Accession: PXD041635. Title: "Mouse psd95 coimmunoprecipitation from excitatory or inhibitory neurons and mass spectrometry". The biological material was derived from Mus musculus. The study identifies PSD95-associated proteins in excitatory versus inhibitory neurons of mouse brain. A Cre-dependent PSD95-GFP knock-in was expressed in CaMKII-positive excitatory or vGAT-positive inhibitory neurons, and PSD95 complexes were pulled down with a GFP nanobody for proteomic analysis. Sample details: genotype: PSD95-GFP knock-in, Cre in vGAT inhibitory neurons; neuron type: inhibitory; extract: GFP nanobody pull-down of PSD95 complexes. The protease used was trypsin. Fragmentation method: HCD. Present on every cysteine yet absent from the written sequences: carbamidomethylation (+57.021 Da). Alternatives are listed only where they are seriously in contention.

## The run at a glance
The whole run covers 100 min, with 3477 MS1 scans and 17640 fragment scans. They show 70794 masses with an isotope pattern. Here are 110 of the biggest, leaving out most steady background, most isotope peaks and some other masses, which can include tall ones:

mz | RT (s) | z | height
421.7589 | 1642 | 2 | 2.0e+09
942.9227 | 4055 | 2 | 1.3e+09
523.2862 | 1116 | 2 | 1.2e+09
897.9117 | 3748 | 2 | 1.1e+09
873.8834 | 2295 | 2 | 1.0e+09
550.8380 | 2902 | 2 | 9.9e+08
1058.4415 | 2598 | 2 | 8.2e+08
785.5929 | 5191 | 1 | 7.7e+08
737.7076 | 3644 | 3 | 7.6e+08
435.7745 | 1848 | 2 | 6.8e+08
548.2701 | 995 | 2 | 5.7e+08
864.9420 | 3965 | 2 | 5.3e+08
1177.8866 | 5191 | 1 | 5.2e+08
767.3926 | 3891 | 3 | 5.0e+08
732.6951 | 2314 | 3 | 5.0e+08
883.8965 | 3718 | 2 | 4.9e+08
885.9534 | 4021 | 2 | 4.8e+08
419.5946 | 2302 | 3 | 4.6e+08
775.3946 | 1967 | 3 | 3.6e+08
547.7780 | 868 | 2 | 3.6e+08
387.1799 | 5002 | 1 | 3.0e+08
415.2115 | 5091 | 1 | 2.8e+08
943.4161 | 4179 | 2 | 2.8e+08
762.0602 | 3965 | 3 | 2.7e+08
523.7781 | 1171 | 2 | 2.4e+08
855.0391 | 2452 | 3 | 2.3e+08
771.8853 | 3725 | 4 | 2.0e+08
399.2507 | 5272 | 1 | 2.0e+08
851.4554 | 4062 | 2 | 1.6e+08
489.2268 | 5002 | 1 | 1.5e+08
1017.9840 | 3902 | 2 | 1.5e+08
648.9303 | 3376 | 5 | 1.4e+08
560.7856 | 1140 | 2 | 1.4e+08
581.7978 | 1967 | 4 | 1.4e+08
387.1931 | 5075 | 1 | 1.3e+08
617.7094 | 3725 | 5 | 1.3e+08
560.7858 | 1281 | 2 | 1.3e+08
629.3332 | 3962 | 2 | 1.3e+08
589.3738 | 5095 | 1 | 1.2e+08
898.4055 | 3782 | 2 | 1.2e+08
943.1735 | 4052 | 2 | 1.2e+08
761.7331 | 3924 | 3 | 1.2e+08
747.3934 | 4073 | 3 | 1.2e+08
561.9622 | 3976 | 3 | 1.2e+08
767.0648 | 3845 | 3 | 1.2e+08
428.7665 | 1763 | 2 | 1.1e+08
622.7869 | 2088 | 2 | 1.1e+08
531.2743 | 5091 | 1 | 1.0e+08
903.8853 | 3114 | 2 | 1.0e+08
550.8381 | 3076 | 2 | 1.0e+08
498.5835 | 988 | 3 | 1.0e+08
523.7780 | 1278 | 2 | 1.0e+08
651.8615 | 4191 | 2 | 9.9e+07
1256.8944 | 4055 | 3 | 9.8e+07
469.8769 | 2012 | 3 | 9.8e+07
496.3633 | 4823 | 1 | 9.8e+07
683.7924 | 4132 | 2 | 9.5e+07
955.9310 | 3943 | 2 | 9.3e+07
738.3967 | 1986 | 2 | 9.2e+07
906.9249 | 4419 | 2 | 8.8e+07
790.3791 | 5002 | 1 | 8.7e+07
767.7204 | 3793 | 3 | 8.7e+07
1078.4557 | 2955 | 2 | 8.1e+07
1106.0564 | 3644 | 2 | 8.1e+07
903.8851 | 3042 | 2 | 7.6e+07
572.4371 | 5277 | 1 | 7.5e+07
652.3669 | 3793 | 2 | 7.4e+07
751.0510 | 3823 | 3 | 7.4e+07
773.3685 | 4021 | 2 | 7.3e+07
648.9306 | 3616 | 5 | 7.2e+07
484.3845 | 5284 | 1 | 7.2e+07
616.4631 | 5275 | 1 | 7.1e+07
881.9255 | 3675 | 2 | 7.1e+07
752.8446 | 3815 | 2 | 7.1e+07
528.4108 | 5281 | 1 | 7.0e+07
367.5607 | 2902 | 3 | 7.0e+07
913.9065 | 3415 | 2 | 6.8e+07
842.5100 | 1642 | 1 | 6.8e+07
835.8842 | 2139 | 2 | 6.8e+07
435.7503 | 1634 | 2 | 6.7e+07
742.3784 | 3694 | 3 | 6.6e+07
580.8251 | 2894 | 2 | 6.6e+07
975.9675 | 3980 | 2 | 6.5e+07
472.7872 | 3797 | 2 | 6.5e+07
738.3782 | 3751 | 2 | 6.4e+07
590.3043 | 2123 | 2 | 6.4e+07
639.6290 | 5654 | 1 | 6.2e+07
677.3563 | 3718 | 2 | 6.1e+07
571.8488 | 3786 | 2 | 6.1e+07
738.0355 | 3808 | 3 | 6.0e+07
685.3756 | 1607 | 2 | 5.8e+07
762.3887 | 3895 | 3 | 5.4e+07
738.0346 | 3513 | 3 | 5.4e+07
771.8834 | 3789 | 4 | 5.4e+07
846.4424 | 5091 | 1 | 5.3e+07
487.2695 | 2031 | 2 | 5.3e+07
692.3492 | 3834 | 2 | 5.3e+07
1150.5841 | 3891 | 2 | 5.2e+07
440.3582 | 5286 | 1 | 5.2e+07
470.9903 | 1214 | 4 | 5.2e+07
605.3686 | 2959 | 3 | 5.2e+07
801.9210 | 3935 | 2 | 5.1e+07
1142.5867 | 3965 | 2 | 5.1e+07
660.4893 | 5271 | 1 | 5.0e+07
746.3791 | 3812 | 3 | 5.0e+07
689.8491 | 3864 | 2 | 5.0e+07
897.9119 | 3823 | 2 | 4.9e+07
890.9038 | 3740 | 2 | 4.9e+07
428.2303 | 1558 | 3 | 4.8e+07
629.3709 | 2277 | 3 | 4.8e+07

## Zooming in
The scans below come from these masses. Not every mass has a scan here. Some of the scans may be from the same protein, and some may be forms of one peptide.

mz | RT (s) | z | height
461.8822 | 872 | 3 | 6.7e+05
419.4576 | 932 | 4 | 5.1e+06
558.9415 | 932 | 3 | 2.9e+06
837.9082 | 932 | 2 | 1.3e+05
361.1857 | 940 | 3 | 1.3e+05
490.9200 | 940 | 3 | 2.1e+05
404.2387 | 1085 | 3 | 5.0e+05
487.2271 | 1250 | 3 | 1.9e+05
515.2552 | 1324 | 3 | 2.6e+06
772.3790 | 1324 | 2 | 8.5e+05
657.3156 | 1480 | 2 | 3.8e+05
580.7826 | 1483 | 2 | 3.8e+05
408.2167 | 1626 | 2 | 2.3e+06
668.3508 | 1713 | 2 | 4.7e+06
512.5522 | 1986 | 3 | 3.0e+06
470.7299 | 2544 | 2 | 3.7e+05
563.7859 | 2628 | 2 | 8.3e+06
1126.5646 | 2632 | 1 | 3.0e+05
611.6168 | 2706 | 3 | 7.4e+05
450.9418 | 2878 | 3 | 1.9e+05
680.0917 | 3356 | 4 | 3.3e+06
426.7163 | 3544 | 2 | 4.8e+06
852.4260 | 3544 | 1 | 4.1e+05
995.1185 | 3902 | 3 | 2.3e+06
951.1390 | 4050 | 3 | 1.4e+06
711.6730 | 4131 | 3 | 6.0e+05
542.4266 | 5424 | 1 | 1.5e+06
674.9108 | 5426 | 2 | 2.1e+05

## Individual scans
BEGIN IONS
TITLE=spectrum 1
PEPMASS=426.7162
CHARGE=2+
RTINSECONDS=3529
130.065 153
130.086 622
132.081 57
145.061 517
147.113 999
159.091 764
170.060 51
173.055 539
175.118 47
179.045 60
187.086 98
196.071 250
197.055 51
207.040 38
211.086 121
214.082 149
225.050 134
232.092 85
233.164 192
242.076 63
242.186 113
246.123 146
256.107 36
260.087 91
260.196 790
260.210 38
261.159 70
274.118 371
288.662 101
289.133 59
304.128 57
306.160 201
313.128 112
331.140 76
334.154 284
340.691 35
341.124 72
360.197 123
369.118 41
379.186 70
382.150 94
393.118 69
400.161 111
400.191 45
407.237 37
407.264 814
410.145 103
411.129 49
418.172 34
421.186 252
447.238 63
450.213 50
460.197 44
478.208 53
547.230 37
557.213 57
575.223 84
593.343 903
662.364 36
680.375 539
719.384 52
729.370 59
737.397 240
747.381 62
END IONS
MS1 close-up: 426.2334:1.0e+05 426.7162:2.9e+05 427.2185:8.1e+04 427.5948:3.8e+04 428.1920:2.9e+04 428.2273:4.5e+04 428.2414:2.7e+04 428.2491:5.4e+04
Peptide candidates:
#1 DGSWFLK	high
Protein: Disks large-associated protein 2 (Dlgap2, Q8BJ42)
Interpreted peaks:
130.09  y1-NH3
145.06  a2
147.11  y1
159.09  imm. W
173.06  b2
232.09  a3
233.16  internal-FL-CO
242.08  b3-H2O
242.19  y2-H2O
246.12  internal-SW-CO
256.11  internal-SW-H2O
260.09  b3
260.20  y2
261.16  internal-FL
274.12  internal-SW
288.66  y4-NH3++
306.16  internal-WF-CO
313.13  internal-GSW-H2O
331.14  internal-GSW
334.15  internal-WF
340.69  y5++
360.20  y6-H2O++
407.26  y3
421.19  internal-SWF
447.24  internal-WFL
478.21  internal-GSWF
575.22  b5-H2O
593.34  y4
662.36  y5-H2O
680.38  y5
719.38  y6-H2O
737.40  y6

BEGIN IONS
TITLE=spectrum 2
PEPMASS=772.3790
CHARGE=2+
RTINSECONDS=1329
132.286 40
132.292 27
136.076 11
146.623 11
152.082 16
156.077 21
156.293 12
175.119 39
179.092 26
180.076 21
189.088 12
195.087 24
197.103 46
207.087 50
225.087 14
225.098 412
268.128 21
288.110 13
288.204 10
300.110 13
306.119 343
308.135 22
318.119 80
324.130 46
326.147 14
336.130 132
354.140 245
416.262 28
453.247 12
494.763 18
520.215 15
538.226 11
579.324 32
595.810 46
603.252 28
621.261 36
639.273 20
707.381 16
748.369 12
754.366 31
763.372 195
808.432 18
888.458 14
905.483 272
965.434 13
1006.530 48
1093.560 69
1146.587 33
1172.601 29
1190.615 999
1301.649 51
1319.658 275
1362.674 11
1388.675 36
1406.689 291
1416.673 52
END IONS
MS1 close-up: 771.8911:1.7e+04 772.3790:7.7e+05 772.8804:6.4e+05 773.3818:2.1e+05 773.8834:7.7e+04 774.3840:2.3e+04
Peptide candidates:
#1 HSEPSTPTQYGALR	high
Protein: Disks large-associated protein 2 (Dlgap2, Q8BJ42)
Interpreted peaks:
136.08  imm. Y
175.12  y1
189.09  internal-ST
197.10  a2
207.09  b2-H2O
225.10  b2
288.20  y2
326.15  a3
336.13  b3-H2O
354.14  b3
416.26  y4
453.25  y8++
494.76  y9-H2O++
520.22  b5-H2O
538.23  b5
579.32  y5
595.81  y11++
621.26  b6-H2O
639.27  b6
707.38  y6
763.37  parent-H2O++
808.43  y7
888.46  y8-NH3
905.48  y8
965.43  b9
1006.53  y9
1093.56  y10
1172.60  y11-H2O
1190.62  y11
1301.65  y12-H2O
1319.66  y12
1388.68  y13-H2O
1406.69  y13

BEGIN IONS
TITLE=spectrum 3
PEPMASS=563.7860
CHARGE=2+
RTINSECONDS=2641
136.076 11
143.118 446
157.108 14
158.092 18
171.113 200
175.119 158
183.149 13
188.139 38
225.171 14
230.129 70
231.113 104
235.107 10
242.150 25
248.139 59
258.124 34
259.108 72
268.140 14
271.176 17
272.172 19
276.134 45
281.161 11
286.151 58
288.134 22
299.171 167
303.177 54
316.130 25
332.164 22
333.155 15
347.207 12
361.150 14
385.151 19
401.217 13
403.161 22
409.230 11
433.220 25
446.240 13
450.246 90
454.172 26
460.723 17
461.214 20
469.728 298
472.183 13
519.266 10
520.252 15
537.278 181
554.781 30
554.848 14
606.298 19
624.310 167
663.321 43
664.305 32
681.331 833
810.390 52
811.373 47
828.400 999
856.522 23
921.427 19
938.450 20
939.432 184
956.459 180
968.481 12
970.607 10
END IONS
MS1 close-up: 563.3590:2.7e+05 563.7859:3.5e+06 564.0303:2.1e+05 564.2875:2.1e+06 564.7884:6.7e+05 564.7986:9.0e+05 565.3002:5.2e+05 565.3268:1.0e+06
Peptide candidates:
#1 GLQFGSSFQR	high
Protein: Disks large-associated protein 2 (Dlgap2, Q8BJ42)
Interpreted peaks:
143.12  a2
157.11  y1-H2O
158.09  y1-NH3
171.11  b2
175.12  y1
235.11  internal-SF
242.15  internal-LQ
248.14  internal-QF-CO
271.18  a3
276.13  internal-QF
281.16  b3-H2O
286.15  y2-NH3
299.17  b3
303.18  y2
332.16  y6-H2O++
333.16  internal-QFG
433.22  y3-NH3
446.24  b4
450.25  y3
469.73  y8-H2O++
519.27  y4-H2O
520.25  y4-NH3
537.28  y4
554.78  parent-H2O++
606.30  y5-H2O
624.31  y5
663.32  y6-H2O
664.31  y6-NH3
681.33  y6
810.39  y7-H2O
811.37  y7-NH3
828.40  y7
938.45  y8-H2O
939.43  y8-NH3
956.46  y8

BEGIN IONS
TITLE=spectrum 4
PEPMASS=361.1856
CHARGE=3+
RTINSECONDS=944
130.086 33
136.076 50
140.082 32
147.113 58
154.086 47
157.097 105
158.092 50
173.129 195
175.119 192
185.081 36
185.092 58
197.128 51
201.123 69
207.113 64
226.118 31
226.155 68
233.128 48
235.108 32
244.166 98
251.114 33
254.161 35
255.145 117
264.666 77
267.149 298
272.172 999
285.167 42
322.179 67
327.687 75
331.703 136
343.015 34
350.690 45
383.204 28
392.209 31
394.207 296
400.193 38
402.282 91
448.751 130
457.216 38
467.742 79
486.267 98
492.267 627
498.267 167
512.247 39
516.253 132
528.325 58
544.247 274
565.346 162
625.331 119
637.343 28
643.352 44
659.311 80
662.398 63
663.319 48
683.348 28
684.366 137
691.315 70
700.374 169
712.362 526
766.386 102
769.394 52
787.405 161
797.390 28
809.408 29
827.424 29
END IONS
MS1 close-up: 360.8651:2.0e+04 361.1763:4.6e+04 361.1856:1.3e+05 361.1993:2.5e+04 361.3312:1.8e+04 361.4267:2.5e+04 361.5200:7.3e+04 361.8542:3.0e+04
Peptide candidates:
#1 FFSGDRGAPK	high
Protein: Myelin basic protein (Mbp, P04370)
Interpreted peaks:
130.09  y1-NH3
147.11  y1
226.12  internal-GAP
226.16  y2-H2O
244.17  y2
264.67  y5++
267.15  a2
285.17  internal-RGA
322.18  y6++
350.69  y7++
394.21  y8++
400.19  internal-DRGA
467.74  y9++
528.33  y5
643.35  y6
683.35  y7-NH3
700.37  y7
769.39  y8-H2O
787.41  y8

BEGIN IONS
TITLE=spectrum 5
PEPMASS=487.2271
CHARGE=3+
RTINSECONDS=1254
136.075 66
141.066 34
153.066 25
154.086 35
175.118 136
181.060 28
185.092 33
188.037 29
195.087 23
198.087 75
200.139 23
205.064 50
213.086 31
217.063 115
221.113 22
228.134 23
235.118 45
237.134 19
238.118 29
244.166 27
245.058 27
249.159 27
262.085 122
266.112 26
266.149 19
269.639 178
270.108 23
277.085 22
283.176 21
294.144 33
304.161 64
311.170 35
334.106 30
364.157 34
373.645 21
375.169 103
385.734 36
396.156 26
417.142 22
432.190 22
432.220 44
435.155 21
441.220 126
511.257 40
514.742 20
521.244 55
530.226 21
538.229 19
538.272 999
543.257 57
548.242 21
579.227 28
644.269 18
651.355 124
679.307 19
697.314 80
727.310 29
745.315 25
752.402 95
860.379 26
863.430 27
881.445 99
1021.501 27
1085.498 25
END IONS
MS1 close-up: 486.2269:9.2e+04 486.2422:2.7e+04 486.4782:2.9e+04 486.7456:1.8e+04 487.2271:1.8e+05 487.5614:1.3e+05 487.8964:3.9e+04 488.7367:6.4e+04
Peptide candidates:
#1 M(ox)NIGM(ox)ETLPHER	high
Protein: Adhesion G protein-coupled receptor B3 (Adgrb3, Q80ZF8)
Interpreted peaks:
175.12  y1
198.09  b2-CH4SO
200.14  internal-NI-CO
205.06  internal-GM(ox)
221.11  y3++
228.13  internal-NI
235.12  internal-PH
245.06  b2-NH3
262.09  b2
269.64  y4++
277.09  internal-M(ox)E
304.16  y2
311.17  b3-CH4SO
334.11  internal-GM(ox)E
375.17  b3
432.19  b4
432.22  y7-H2O++
435.16  internal-GM(ox)ET
441.22  y3
511.26  y9-CH4SO++
514.74  y8++
521.24  y4-NH3
538.27  y4
543.26  y9++
579.23  b5
644.27  b6-CH4SO
651.36  y5
745.32  b7-CH4SO
752.40  y6
863.43  y7-H2O
881.45  y7
1021.50  y9-CH4SO
1085.50  y9

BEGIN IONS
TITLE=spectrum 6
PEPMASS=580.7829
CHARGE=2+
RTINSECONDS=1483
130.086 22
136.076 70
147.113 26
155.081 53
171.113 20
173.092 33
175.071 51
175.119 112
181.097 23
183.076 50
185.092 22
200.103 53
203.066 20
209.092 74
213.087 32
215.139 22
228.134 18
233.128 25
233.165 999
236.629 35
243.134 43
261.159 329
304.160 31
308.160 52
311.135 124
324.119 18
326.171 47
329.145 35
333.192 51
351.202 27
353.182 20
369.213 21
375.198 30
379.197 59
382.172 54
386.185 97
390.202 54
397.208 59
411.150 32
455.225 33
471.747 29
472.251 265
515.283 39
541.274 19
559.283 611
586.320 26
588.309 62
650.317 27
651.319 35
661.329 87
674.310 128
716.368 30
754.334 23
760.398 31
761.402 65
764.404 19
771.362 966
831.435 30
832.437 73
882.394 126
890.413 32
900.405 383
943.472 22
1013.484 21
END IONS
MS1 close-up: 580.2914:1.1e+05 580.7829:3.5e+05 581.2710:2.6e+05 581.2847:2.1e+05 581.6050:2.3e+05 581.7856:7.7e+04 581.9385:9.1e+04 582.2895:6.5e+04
Peptide candidates:
#1 FIEPDSPAER	high
Protein: Glutamate receptor interacting protein 2 (Grip2, G3XA20)
Interpreted peaks:
175.07  internal-DS-CO
175.12  y1
185.09  internal-SP
203.07  internal-DS
213.09  internal-PD
215.14  internal-IE-CO
233.17  a2
243.13  internal-IE
261.16  b2
304.16  y2
329.15  y6-NH3++
375.20  y3
386.19  y7++
390.20  b3
455.23  y4-NH3
472.25  y4
541.27  y5-H2O
559.28  y5
674.31  y6
754.33  y7-NH3
771.36  y7
882.39  y8-H2O
900.41  y8
1013.48  y9

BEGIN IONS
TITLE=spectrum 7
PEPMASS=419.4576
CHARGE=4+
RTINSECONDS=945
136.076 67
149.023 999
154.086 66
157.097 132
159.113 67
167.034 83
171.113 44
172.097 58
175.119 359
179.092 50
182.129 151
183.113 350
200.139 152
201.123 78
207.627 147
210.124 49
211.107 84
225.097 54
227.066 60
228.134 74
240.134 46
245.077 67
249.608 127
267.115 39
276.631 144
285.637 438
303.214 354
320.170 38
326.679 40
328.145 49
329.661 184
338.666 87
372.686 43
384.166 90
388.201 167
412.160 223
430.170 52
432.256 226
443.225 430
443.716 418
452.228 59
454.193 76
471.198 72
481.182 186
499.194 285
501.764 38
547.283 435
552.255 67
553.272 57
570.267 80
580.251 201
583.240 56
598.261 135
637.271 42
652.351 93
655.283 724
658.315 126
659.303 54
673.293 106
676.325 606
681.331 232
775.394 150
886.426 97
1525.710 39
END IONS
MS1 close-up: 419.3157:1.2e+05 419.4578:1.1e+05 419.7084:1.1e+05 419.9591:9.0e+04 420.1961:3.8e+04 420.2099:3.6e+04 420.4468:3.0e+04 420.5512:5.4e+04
Peptide candidates:
#1 EYHSVGVQVEDEKR	high
Protein: Disks large-associated protein 2 (Dlgap2, Q8BJ42)
Interpreted peaks:
136.08  imm. Y
157.10  internal-VG
175.12  y1
200.14  internal-VQ-CO
207.63  y3-H2O++
225.10  internal-HS
227.07  internal-ED-H2O
228.13  internal-VQ
245.08  internal-ED
303.21  y2
328.15  b6-H2O++
329.66  y5-H2O++
338.67  y5++
388.20  y6++
412.16  b3-H2O
430.17  b3
432.26  y3
443.23  y7-H2O++
443.72  y7-NH3++
452.23  y7++
499.19  b4-H2O
501.76  y8++
547.28  y4
598.26  b5-H2O
655.28  b6-H2O
658.32  y5-H2O
659.30  y5-NH3
673.29  b6
676.33  y5
775.39  y6
886.43  y7-NH3

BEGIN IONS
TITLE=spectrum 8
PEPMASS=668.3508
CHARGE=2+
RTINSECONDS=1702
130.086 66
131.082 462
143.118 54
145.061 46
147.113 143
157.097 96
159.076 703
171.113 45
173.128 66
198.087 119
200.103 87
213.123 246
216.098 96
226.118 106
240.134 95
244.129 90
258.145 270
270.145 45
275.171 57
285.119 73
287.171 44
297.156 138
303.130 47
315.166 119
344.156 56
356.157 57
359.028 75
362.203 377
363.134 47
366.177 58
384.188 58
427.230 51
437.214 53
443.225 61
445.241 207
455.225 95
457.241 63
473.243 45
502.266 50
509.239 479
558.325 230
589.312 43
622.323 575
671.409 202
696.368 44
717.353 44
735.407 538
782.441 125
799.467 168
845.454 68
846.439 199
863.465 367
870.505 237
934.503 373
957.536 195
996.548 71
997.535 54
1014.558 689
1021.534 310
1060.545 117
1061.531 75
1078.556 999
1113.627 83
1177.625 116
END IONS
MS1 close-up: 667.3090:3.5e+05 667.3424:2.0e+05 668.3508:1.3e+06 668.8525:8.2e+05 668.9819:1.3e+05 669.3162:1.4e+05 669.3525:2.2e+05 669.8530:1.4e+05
Peptide candidates:
#1 SAVGSAQLLM(ox)SQK	high
Protein: Disks large-associated protein 2 (Dlgap2, Q8BJ42) (or a close relative)
Interpreted peaks:
130.09  y1-NH3
131.08  a2
143.12  internal-AV-CO
145.06  internal-GS
147.11  y1
157.10  internal-VG
159.08  b2
171.11  internal-AV
198.09  internal-SQ-H2O
200.10  internal-AQ
216.10  internal-SQ
226.12  internal-VGS-H2O
240.13  b3-H2O
244.13  internal-VGS
258.15  b3
275.17  y2
287.17  a4
297.16  b4-H2O
315.17  b4
344.16  internal-GSAQ
362.20  y3
363.13  internal-M(ox)SQ
384.19  b5-H2O
445.24  y4-CH4SO
455.23  b6-H2O
502.27  y9-H2O++
509.24  y4
558.33  y5-CH4SO
589.31  y11++
622.32  y5
671.41  y6-CH4SO
696.37  b8-H2O
735.41  y6
799.47  y7-CH4SO
845.45  y7-H2O
846.44  y7-NH3
863.47  y7
870.51  y8-CH4SO
934.50  y8
957.54  y9-CH4SO
997.54  b11-CH4SO
1014.56  y10-CH4SO
1021.53  y9
1060.55  y10-H2O
1061.53  b11
1078.56  y10
1113.63  y11-CH4SO
1177.63  y11

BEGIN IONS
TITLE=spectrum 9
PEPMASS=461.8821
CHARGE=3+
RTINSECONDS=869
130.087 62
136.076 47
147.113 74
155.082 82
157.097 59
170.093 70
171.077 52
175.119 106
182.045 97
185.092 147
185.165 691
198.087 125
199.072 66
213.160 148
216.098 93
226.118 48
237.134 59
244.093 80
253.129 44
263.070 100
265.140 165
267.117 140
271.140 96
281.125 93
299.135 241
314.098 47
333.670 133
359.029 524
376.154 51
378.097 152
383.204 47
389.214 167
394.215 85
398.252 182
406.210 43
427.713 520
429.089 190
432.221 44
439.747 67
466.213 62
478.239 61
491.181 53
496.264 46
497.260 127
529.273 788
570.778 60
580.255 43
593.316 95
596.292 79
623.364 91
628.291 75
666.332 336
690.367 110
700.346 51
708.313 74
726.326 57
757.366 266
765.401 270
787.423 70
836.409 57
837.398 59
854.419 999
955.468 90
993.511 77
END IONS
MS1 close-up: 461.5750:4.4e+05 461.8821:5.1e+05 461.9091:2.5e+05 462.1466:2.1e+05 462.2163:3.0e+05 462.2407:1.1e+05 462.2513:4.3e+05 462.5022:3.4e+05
Peptide candidates:
#1 GADM(ox)DIVHPQER	high
Protein: Adhesion G protein-coupled receptor B3 (Adgrb3, Q80ZF8)
Interpreted peaks:
175.12  y1
216.10  a3
244.09  b3
265.14  y4++
333.67  y5++
376.15  internal-M(ox)DI
378.10  internal-DM(ox)D
383.20  y6++
432.22  y3
439.75  y7++
491.18  internal-DM(ox)DI
497.26  y8++
529.27  y4
570.78  y9++
596.29  y10-CH4SO++
628.29  y10++
666.33  y5
765.40  y6
993.51  y8

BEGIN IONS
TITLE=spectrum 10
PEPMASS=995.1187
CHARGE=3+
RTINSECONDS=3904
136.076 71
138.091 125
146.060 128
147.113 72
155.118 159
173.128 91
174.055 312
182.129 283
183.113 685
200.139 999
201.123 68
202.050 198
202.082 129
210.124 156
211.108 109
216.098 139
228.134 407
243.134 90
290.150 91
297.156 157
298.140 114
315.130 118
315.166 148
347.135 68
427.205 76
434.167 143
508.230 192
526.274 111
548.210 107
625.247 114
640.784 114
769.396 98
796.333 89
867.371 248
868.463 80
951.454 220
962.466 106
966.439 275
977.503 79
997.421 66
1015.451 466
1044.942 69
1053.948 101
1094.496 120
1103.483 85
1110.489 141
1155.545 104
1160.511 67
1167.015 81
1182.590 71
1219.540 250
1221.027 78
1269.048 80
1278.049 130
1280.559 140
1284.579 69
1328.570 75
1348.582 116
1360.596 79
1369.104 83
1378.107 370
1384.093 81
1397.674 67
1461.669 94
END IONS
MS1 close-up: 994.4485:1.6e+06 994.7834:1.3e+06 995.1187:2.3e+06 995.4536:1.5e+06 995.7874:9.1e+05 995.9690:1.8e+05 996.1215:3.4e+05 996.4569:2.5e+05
Peptide candidates:
#1 RSNS(ph)VTAAVQADLELEGFPGHVSM(ox)EDK	low
#2 RS(ph)NSVTAAVQADLELEGFPGHVSM(ox)EDK	very low
Protein: Disks large-associated protein 2 (Dlgap2, Q8BJ42)
Interpreted peaks for the leading candidate:
147.11  y1
315.13  internal-QAD
427.21  b4-H3PO4
508.23  y9++
526.27  b5-H3PO4
625.25  y5
640.78  b12++
769.40  b8-H3PO4
796.33  b7
867.37  b8
868.46  b9-H3PO4
951.45  y9-CH4SO
962.47  parent-H3PO4+++
966.44  b9
1015.45  y9
1094.50  b10
1155.55  y11-CH4SO
1182.59  b12-H3PO4
1219.54  y11
1280.56  b12
1284.58  y12-CH4SO
1348.58  y12
1397.67  y13-CH4SO
1461.67  y13

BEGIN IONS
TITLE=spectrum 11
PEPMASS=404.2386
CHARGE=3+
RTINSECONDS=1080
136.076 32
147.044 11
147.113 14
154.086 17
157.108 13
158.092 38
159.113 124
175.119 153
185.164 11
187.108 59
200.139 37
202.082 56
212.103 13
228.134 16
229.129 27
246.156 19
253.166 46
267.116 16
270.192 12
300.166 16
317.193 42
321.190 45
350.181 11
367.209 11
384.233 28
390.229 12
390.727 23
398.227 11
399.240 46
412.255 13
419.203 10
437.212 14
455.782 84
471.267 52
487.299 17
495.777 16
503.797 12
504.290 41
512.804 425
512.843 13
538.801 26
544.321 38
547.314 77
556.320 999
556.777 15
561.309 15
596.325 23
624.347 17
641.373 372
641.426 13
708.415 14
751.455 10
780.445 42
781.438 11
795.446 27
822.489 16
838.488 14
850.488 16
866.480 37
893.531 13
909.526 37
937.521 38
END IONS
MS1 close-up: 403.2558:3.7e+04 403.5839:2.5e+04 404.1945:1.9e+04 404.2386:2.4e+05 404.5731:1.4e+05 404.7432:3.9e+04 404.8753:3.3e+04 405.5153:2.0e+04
Peptide candidates:
#1 VSNLRPGGLAAR	high
Protein: Glutamate receptor interacting protein 2 (Grip2, G3XA20)
Interpreted peaks:
157.11  y1-H2O
158.09  y1-NH3
159.11  a2
175.12  y1
187.11  b2
200.14  internal-NL-CO
202.08  internal-SN
212.10  internal-PGG
228.13  internal-NL
229.13  y2-NH3
246.16  y2
270.19  internal-LR
300.17  y3-NH3
317.19  y3
321.19  y7++
384.23  internal-NLR
390.73  y8-NH3++
399.24  y8++
455.78  y9++
471.27  internal-SNLR
487.30  y5
504.29  y10-NH3++
512.80  y10++
544.32  y6
547.31  y11-H2O++
556.32  y11++
624.35  y7-NH3
641.37  y7
780.45  y8-NH3
781.44  b8
893.53  y9-NH3

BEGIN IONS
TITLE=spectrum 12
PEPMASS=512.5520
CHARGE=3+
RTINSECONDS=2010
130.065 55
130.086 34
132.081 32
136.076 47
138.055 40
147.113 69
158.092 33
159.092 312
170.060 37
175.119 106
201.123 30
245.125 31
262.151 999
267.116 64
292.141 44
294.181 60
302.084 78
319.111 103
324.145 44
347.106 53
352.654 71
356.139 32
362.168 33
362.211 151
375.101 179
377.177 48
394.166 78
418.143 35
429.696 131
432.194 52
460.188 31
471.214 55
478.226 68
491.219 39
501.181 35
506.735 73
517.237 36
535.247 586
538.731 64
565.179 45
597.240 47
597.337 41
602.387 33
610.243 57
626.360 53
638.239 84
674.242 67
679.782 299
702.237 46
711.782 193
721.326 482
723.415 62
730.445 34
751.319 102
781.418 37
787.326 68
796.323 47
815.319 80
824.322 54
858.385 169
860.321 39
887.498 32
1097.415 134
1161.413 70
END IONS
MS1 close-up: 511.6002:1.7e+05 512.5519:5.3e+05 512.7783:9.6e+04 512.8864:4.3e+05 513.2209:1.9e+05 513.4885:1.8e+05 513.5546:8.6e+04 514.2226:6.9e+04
Peptide candidates: unidentified

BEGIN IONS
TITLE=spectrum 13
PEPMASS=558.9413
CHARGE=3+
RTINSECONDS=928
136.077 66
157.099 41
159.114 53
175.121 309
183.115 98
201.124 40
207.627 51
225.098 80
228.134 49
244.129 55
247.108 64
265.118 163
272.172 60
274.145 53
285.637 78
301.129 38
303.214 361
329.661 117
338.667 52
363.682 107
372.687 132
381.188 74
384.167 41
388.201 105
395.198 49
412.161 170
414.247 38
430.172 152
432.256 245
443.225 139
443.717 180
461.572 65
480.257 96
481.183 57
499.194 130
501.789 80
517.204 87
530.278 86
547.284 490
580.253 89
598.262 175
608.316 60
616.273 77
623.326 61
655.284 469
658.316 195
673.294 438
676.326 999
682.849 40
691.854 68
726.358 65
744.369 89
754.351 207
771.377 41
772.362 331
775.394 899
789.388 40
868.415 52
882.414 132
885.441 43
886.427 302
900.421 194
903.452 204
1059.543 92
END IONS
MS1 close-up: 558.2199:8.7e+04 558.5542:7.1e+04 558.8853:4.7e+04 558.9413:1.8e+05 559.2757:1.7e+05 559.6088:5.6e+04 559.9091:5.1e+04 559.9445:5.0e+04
The same neutral mass as scan 7, at another charge and at about the same time. Shared peaks include scan 7's y1, y2, y3, y4, y5, y5++, y6 and y6++.
Peptide candidates:
#1 EYHSVGVQVEDEKR	high
Protein: Disks large-associated protein 2 (Dlgap2, Q8BJ42)
Interpreted peaks:
136.08  imm. Y
157.10  internal-VG
175.12  y1
207.63  y3-H2O++
225.10  internal-HS
228.13  internal-VQ
244.13  internal-SVG
265.12  a2
274.15  y4++
301.13  internal-YH
303.21  y2
329.66  y5-H2O++
338.67  y5++
381.19  internal-HSVG
388.20  y6++
412.16  b3-H2O
414.25  y3-H2O
430.17  b3
432.26  y3
443.23  y7-H2O++
443.72  y7-NH3++
461.57  y12+++
499.19  b4-H2O
517.20  b4
530.28  y9++
547.28  y4
598.26  b5-H2O
616.27  b5
623.33  y11++
655.28  b6-H2O
658.32  y5-H2O
673.29  b6
676.33  y5
682.85  y12-H2O++
691.85  y12++
744.37  a7
754.35  b7-H2O
772.36  b7
775.39  y6
882.41  b8-H2O
885.44  y7-H2O
886.43  y7-NH3
900.42  b8
903.45  y7
1059.54  y9

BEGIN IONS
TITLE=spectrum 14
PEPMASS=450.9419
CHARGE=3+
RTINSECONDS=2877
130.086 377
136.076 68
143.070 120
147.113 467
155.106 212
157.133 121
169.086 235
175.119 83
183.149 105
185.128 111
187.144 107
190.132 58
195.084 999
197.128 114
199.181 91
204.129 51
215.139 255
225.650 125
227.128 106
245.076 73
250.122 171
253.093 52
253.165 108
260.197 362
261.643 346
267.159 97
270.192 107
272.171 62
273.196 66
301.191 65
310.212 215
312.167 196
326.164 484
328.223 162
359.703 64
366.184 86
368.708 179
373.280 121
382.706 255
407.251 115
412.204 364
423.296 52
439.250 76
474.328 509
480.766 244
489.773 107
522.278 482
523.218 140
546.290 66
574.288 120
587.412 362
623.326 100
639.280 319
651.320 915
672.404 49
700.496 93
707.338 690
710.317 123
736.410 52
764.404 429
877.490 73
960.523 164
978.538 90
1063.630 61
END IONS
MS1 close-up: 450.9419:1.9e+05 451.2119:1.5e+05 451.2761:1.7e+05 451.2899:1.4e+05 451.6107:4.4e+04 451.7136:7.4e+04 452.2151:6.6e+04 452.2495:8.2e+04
Peptide candidates:
#1 LRHDEIITLLK	high
Protein: Glutamate receptor interacting protein 2 (Grip2, G3XA20)
Interpreted peaks:
130.09  y1-NH3
147.11  y1
187.14  y3++
197.13  internal-IT-H2O
204.13  b3++
215.14  internal-IT
245.08  internal-DE
253.09  internal-HD
253.17  b2-NH3
260.20  y2
261.64  b4++
270.19  b2
310.21  internal-IIT-H2O
326.16  b5++
328.22  internal-IIT
373.28  y3
382.71  b6++
407.25  b3
439.25  b7++
474.33  y4
480.77  b8-H2O++
489.77  b8++
522.28  b4
587.41  y5
623.33  a5
651.32  b5
700.50  y6
736.41  a6
764.40  b6
877.49  b7
960.52  b8-H2O
978.54  b8

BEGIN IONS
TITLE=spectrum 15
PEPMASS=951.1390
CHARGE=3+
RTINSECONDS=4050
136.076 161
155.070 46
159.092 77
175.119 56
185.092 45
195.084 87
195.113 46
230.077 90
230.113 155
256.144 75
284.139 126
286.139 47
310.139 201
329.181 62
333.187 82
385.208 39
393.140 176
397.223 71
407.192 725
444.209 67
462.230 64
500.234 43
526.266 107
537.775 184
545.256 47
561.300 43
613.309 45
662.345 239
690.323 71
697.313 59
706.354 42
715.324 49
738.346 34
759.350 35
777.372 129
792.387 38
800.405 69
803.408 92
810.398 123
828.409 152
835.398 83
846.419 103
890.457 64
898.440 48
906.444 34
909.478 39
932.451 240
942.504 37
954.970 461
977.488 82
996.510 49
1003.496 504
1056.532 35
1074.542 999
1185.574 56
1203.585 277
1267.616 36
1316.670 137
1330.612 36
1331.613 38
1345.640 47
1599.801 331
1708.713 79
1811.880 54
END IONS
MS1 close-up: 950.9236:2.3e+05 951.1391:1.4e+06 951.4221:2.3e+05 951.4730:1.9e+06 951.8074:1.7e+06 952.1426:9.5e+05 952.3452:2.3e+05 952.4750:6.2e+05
Peptide candidates:
#1 TQVDTSTLPPPDPWLEPSLDTVETGR	high
Protein: Disks large-associated protein 2 (Dlgap2, Q8BJ42)
Interpreted peaks:
159.09  imm. W
175.12  y1
185.09  internal-PS
195.11  internal-PP
230.11  b2
256.14  internal-PW-CO
284.14  internal-PW
310.14  internal-PPD
329.18  b3
333.19  y3
397.22  internal-PWL
407.19  internal-PPPD
444.21  b4
462.23  y4
526.27  internal-PWLE
537.78  y10++
545.26  b5
561.30  y5
662.35  y6
690.32  internal-PPPDPW
706.35  internal-PPDPWL
715.32  b7-H2O
738.35  internal-PDPWLE
777.37  y7
800.41  y14++
828.41  b8-H2O
846.42  b8
890.46  y8
906.44  y16++
954.97  y17++
977.49  y9
1003.50  y18++
1056.53  y10-H2O
1074.54  y10
1185.57  y11-H2O
1203.59  y11
1316.67  y12
1599.80  y14
1811.88  y16

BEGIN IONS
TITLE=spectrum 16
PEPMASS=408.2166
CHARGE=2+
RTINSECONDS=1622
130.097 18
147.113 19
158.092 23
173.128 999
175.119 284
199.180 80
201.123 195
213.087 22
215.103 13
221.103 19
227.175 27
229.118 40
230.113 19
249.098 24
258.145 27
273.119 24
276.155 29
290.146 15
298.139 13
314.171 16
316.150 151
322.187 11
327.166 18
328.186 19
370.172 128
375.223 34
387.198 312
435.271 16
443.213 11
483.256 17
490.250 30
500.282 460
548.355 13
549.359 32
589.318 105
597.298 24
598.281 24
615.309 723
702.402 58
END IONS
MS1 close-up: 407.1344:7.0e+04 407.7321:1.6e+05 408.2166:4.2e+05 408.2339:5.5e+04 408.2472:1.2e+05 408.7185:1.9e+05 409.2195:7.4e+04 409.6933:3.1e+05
Peptide candidates:
#1 SLDLPDR	high
Protein: Disks large-associated protein 2 (Dlgap2, Q8BJ42)
Interpreted peaks:
158.09  y1-NH3
173.13  a2
175.12  y1
201.12  b2
213.09  internal-PD
229.12  internal-LD
273.12  y2-NH3
290.15  y2
298.14  b3-H2O
316.15  b3
370.17  y3-NH3
387.20  y3
483.26  y4-NH3
500.28  y4
597.30  y5-H2O
598.28  y5-NH3
615.31  y5

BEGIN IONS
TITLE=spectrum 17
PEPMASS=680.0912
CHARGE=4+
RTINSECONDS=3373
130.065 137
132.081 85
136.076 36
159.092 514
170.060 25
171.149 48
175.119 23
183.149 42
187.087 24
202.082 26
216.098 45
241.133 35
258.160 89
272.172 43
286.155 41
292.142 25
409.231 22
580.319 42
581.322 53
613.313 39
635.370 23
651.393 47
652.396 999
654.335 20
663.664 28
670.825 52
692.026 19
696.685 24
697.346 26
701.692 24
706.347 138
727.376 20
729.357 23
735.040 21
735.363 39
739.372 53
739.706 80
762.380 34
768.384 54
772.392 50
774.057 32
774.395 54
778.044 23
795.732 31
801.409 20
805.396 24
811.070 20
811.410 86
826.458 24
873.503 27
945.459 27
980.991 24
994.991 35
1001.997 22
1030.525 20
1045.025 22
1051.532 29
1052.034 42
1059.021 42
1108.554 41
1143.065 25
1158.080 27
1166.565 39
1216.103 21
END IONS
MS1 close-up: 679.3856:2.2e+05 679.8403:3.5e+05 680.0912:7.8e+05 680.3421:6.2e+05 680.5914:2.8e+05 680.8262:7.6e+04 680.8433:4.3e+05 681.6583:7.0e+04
Peptide candidates: not identified

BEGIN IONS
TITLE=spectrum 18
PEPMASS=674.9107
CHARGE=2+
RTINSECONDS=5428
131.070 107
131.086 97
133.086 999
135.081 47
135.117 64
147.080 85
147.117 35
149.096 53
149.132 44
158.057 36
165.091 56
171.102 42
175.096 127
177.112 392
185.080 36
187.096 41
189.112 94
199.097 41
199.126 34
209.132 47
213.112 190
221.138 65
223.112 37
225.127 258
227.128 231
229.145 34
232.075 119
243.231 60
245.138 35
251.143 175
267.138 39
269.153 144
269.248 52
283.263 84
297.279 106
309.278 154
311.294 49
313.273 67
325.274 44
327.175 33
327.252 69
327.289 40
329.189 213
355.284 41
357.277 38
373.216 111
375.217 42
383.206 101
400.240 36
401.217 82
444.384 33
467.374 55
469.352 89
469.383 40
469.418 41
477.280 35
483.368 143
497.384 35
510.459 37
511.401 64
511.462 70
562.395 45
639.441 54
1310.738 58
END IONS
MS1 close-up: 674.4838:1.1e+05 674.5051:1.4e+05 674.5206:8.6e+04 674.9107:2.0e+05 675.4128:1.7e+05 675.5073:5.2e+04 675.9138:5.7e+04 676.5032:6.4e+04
Peptide candidates: no reliable match

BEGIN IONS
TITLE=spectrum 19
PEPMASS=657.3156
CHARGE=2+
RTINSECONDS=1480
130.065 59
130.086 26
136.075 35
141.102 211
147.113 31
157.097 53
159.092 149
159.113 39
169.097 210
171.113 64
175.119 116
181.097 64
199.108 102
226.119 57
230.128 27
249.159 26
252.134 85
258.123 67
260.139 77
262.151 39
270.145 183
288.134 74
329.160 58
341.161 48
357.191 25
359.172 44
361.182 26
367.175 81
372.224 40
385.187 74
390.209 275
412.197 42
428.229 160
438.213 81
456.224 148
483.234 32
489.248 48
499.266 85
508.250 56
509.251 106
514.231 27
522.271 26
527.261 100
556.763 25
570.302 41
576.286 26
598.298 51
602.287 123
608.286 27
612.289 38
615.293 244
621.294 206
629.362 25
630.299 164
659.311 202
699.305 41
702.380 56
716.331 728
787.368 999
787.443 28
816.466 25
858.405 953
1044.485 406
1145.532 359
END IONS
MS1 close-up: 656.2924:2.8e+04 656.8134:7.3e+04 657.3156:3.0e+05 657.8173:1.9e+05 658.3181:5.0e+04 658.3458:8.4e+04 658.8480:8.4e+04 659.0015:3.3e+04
Peptide candidates:
#1 APTWAAGGPDQSR	high
Protein: Glutamate receptor interacting protein 2 (Grip2, G3XA20)
Interpreted peaks:
141.10  a2
159.09  imm. W
169.10  b2
171.11  internal-PT-CO
175.12  y1
181.10  internal-PT-H2O
199.11  internal-PT
230.13  internal-WA-CO
252.13  b3-H2O
258.12  internal-WA
260.14  internal-TW-CO
262.15  y2
270.15  b3
288.13  internal-TW
329.16  internal-WAA
341.16  internal-TWA-H2O
359.17  internal-TWA
385.19  y8-H2O++
390.21  y3
428.23  a4
438.21  b4-H2O
456.22  b4
499.27  a5
509.25  b5-H2O
514.23  y10-NH3++
527.26  b5
570.30  a6
598.30  b6
602.29  y5
659.31  y6
699.31  y7-NH3
716.33  y7
787.37  y8
858.41  y9
1044.49  y10
1145.53  y11

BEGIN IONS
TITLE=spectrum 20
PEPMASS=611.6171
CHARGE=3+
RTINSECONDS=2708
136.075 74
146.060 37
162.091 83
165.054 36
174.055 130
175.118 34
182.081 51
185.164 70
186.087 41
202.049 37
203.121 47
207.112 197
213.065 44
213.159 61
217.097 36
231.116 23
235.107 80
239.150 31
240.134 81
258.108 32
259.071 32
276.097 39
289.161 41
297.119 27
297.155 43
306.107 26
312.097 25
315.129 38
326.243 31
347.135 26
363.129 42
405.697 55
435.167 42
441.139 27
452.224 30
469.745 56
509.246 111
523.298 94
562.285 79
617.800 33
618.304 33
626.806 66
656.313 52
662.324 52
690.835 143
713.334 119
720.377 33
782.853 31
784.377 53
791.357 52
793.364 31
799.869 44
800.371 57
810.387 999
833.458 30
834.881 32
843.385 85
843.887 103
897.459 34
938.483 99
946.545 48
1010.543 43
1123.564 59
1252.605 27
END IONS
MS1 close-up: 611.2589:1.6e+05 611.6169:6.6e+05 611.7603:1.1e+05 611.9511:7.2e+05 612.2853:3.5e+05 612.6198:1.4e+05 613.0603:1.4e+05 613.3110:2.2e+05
Peptide candidates:
#1 FSW(diox)GAEGQKPGFGYGGR	fairly high
Protein: Isoform 4 of Myelin basic protein (Mbp, P04370-4) (or a close relative)
Interpreted peaks:
136.08  imm. Y
175.12  y1
186.09  internal-GQ
207.11  a2
217.10  b2-H2O
235.11  b2
258.11  internal-GAE
276.10  internal-W(diox)G
289.16  y3
297.12  internal-EGQ-H2O
306.11  internal-SW(diox)
315.13  internal-EGQ
347.14  internal-W(diox)GA
363.13  internal-SW(diox)G
405.70  y8++
435.17  b3-H2O
452.22  y4
469.75  y9++
509.25  y5
562.29  y11++
617.80  y12-H2O++
618.30  y12-H2O++ isotope
626.81  y12++
656.31  y6
662.32  y13++
690.84  y14++
713.33  y7
791.36  y15-NH3++
793.36  y8-NH3
799.87  y15++
800.37  y15++ isotope
810.39  y8
843.39  y16++
843.89  y16++ isotope
938.48  y9
1123.56  y11
1252.61  y12

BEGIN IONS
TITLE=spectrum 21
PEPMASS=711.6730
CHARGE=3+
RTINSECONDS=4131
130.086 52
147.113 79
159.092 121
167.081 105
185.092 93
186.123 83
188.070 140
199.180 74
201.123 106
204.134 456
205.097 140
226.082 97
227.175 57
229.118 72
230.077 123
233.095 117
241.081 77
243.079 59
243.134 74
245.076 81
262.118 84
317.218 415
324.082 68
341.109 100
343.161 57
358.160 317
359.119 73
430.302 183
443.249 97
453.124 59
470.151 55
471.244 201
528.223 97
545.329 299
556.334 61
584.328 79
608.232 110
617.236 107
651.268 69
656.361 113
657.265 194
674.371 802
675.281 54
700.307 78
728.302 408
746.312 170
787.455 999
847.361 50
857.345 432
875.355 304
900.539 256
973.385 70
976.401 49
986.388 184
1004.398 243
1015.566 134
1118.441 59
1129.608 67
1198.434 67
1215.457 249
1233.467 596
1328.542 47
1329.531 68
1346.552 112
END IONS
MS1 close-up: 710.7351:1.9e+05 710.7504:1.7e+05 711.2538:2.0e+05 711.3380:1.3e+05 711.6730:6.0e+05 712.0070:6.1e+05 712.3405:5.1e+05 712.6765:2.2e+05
Peptide candidates:
#1 EMEREAEENDLLEDILGK	high
Protein: Disks large-associated protein 2 (Dlgap2, Q8BJ42)
Interpreted peaks:
130.09  y1-NH3
147.11  y1
186.12  y2-H2O
199.18  internal-LL-CO
201.12  internal-DL-CO
204.13  y2
227.18  internal-LL
229.12  internal-DL
230.08  internal-ND
233.10  a2
243.08  b2-H2O
243.13  internal-LE
245.08  internal-ED
317.22  y3
341.11  internal-END-H2O
343.16  internal-NDL
358.16  internal-LED
359.12  internal-END
430.30  y4
471.24  internal-DLLE
528.22  b4-H2O
545.33  y5
608.23  b10-H2O++
617.24  b10++
656.36  y6-H2O
657.27  b5-H2O
674.37  y6
675.28  b5
728.30  b6-H2O
746.31  b6
787.46  y7
847.36  a7
857.35  b7-H2O
875.36  b7
900.54  y8
976.40  a8
986.39  b8-H2O
1004.40  b8
1015.57  y9
1118.44  b9
1129.61  y10
1215.46  b10-H2O
1233.47  b10
1328.54  b11-H2O
1329.53  b11-NH3
1346.55  b11

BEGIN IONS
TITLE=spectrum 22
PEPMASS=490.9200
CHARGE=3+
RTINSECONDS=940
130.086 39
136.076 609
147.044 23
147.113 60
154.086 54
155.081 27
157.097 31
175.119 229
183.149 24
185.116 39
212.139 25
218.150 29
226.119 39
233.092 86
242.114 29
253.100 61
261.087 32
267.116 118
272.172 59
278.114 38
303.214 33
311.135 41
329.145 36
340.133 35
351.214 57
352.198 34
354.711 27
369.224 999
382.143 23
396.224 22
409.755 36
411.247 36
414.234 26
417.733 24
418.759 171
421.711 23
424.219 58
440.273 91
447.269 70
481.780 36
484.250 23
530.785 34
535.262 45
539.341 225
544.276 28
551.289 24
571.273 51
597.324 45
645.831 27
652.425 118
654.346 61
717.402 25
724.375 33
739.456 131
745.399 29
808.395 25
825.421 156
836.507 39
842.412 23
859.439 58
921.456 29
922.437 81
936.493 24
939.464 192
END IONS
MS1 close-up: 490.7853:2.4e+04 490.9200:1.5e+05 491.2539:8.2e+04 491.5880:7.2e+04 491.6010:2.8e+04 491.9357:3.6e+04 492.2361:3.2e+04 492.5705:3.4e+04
Peptide candidates:
#1 YNTRPLNQDPPR	high
Protein: Latent-transforming growth factor beta-binding protein 4 (Ltbp4, Q8K4G1)
Interpreted peaks:
136.08  imm. Y
175.12  y1
185.12  y3++
261.09  b2-NH3
272.17  y2
278.11  b2
351.21  y3-H2O
352.20  y3-NH3
369.22  y3
421.71  b7-NH3++
484.25  y4
535.26  b4
597.32  y10++
645.83  y11-NH3++
654.35  y11++
717.40  a6
745.40  b6
842.41  b7-NH3
859.44  b7
936.49  y8

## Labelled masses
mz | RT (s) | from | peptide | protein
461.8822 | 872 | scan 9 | GADM(ox)DIVHPQER | Adgrb3
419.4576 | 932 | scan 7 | EYHSVGVQVEDEKR | Dlgap2
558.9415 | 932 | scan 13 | EYHSVGVQVEDEKR | Dlgap2
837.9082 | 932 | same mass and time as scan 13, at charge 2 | EYHSVGVQVEDEKR | Dlgap2
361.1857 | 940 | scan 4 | FFSGDRGAPK | Mbp
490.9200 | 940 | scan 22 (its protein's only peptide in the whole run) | YNTRPLNQDPPR | Ltbp4 (rests on one peptide)
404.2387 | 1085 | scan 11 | VSNLRPGGLAAR | Grip2
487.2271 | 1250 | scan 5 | M(ox)NIGM(ox)ETLPHER | Adgrb3
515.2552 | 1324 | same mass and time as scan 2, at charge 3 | HSEPSTPTQYGALR | Dlgap2
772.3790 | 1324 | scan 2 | HSEPSTPTQYGALR | Dlgap2
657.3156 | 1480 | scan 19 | APTWAAGGPDQSR | Grip2
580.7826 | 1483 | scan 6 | FIEPDSPAER | Grip2
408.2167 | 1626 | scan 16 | SLDLPDR | Dlgap2
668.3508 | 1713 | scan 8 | SAVGSAQLLM(ox)SQK | Dlgap2 (or a close relative)
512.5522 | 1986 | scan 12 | unassigned | -
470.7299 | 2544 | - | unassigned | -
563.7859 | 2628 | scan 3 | GLQFGSSFQR | Dlgap2
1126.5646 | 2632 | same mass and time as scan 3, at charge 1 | GLQFGSSFQR | Dlgap2
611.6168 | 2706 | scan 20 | FSW(diox)GAEGQKPGFGYGGR | Mbp (or a close relative)
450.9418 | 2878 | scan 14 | LRHDEIITLLK | Grip2
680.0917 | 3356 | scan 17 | unassigned | -
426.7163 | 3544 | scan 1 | DGSWFLK | Dlgap2
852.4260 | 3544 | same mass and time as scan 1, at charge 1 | DGSWFLK | Dlgap2
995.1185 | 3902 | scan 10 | RSNS(ph)VTAAVQADLELEGFPGHVSM(ox)EDK (site uncertain) | Dlgap2
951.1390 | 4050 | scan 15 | TQVDTSTLPPPDPWLEPSLDTVETGR | Dlgap2
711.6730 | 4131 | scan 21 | EMEREAEENDLLEDILGK | Dlgap2
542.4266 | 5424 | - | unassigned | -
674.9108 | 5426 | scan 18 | unassigned | -

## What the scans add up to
- Scans 1, 2, 3, 7, 8, 10, 13, 15, 16 and 21: 9 peptides of Disks large-associated protein 2 (Dlgap2, Q8BJ42). These scans cover residues 754-767, 773-823, 839-864, 871-877, 892-909, 912-924 and 1012-1018 of its 1059 residues. 1 of the peptides could also come from a close relative.
- Scans 5 and 9: 2 peptides of Adhesion G protein-coupled receptor B3 (Adgrb3, Q80ZF8). These scans cover residues 1291-1302 and 1328-1339 of its 1522 residues.
- Scans 6, 11, 14 and 19: 4 peptides of Glutamate receptor interacting protein 2 (Grip2, G3XA20). These scans cover residues 80-91, 112-122, 377-389 and 491-500 of its 1042 residues.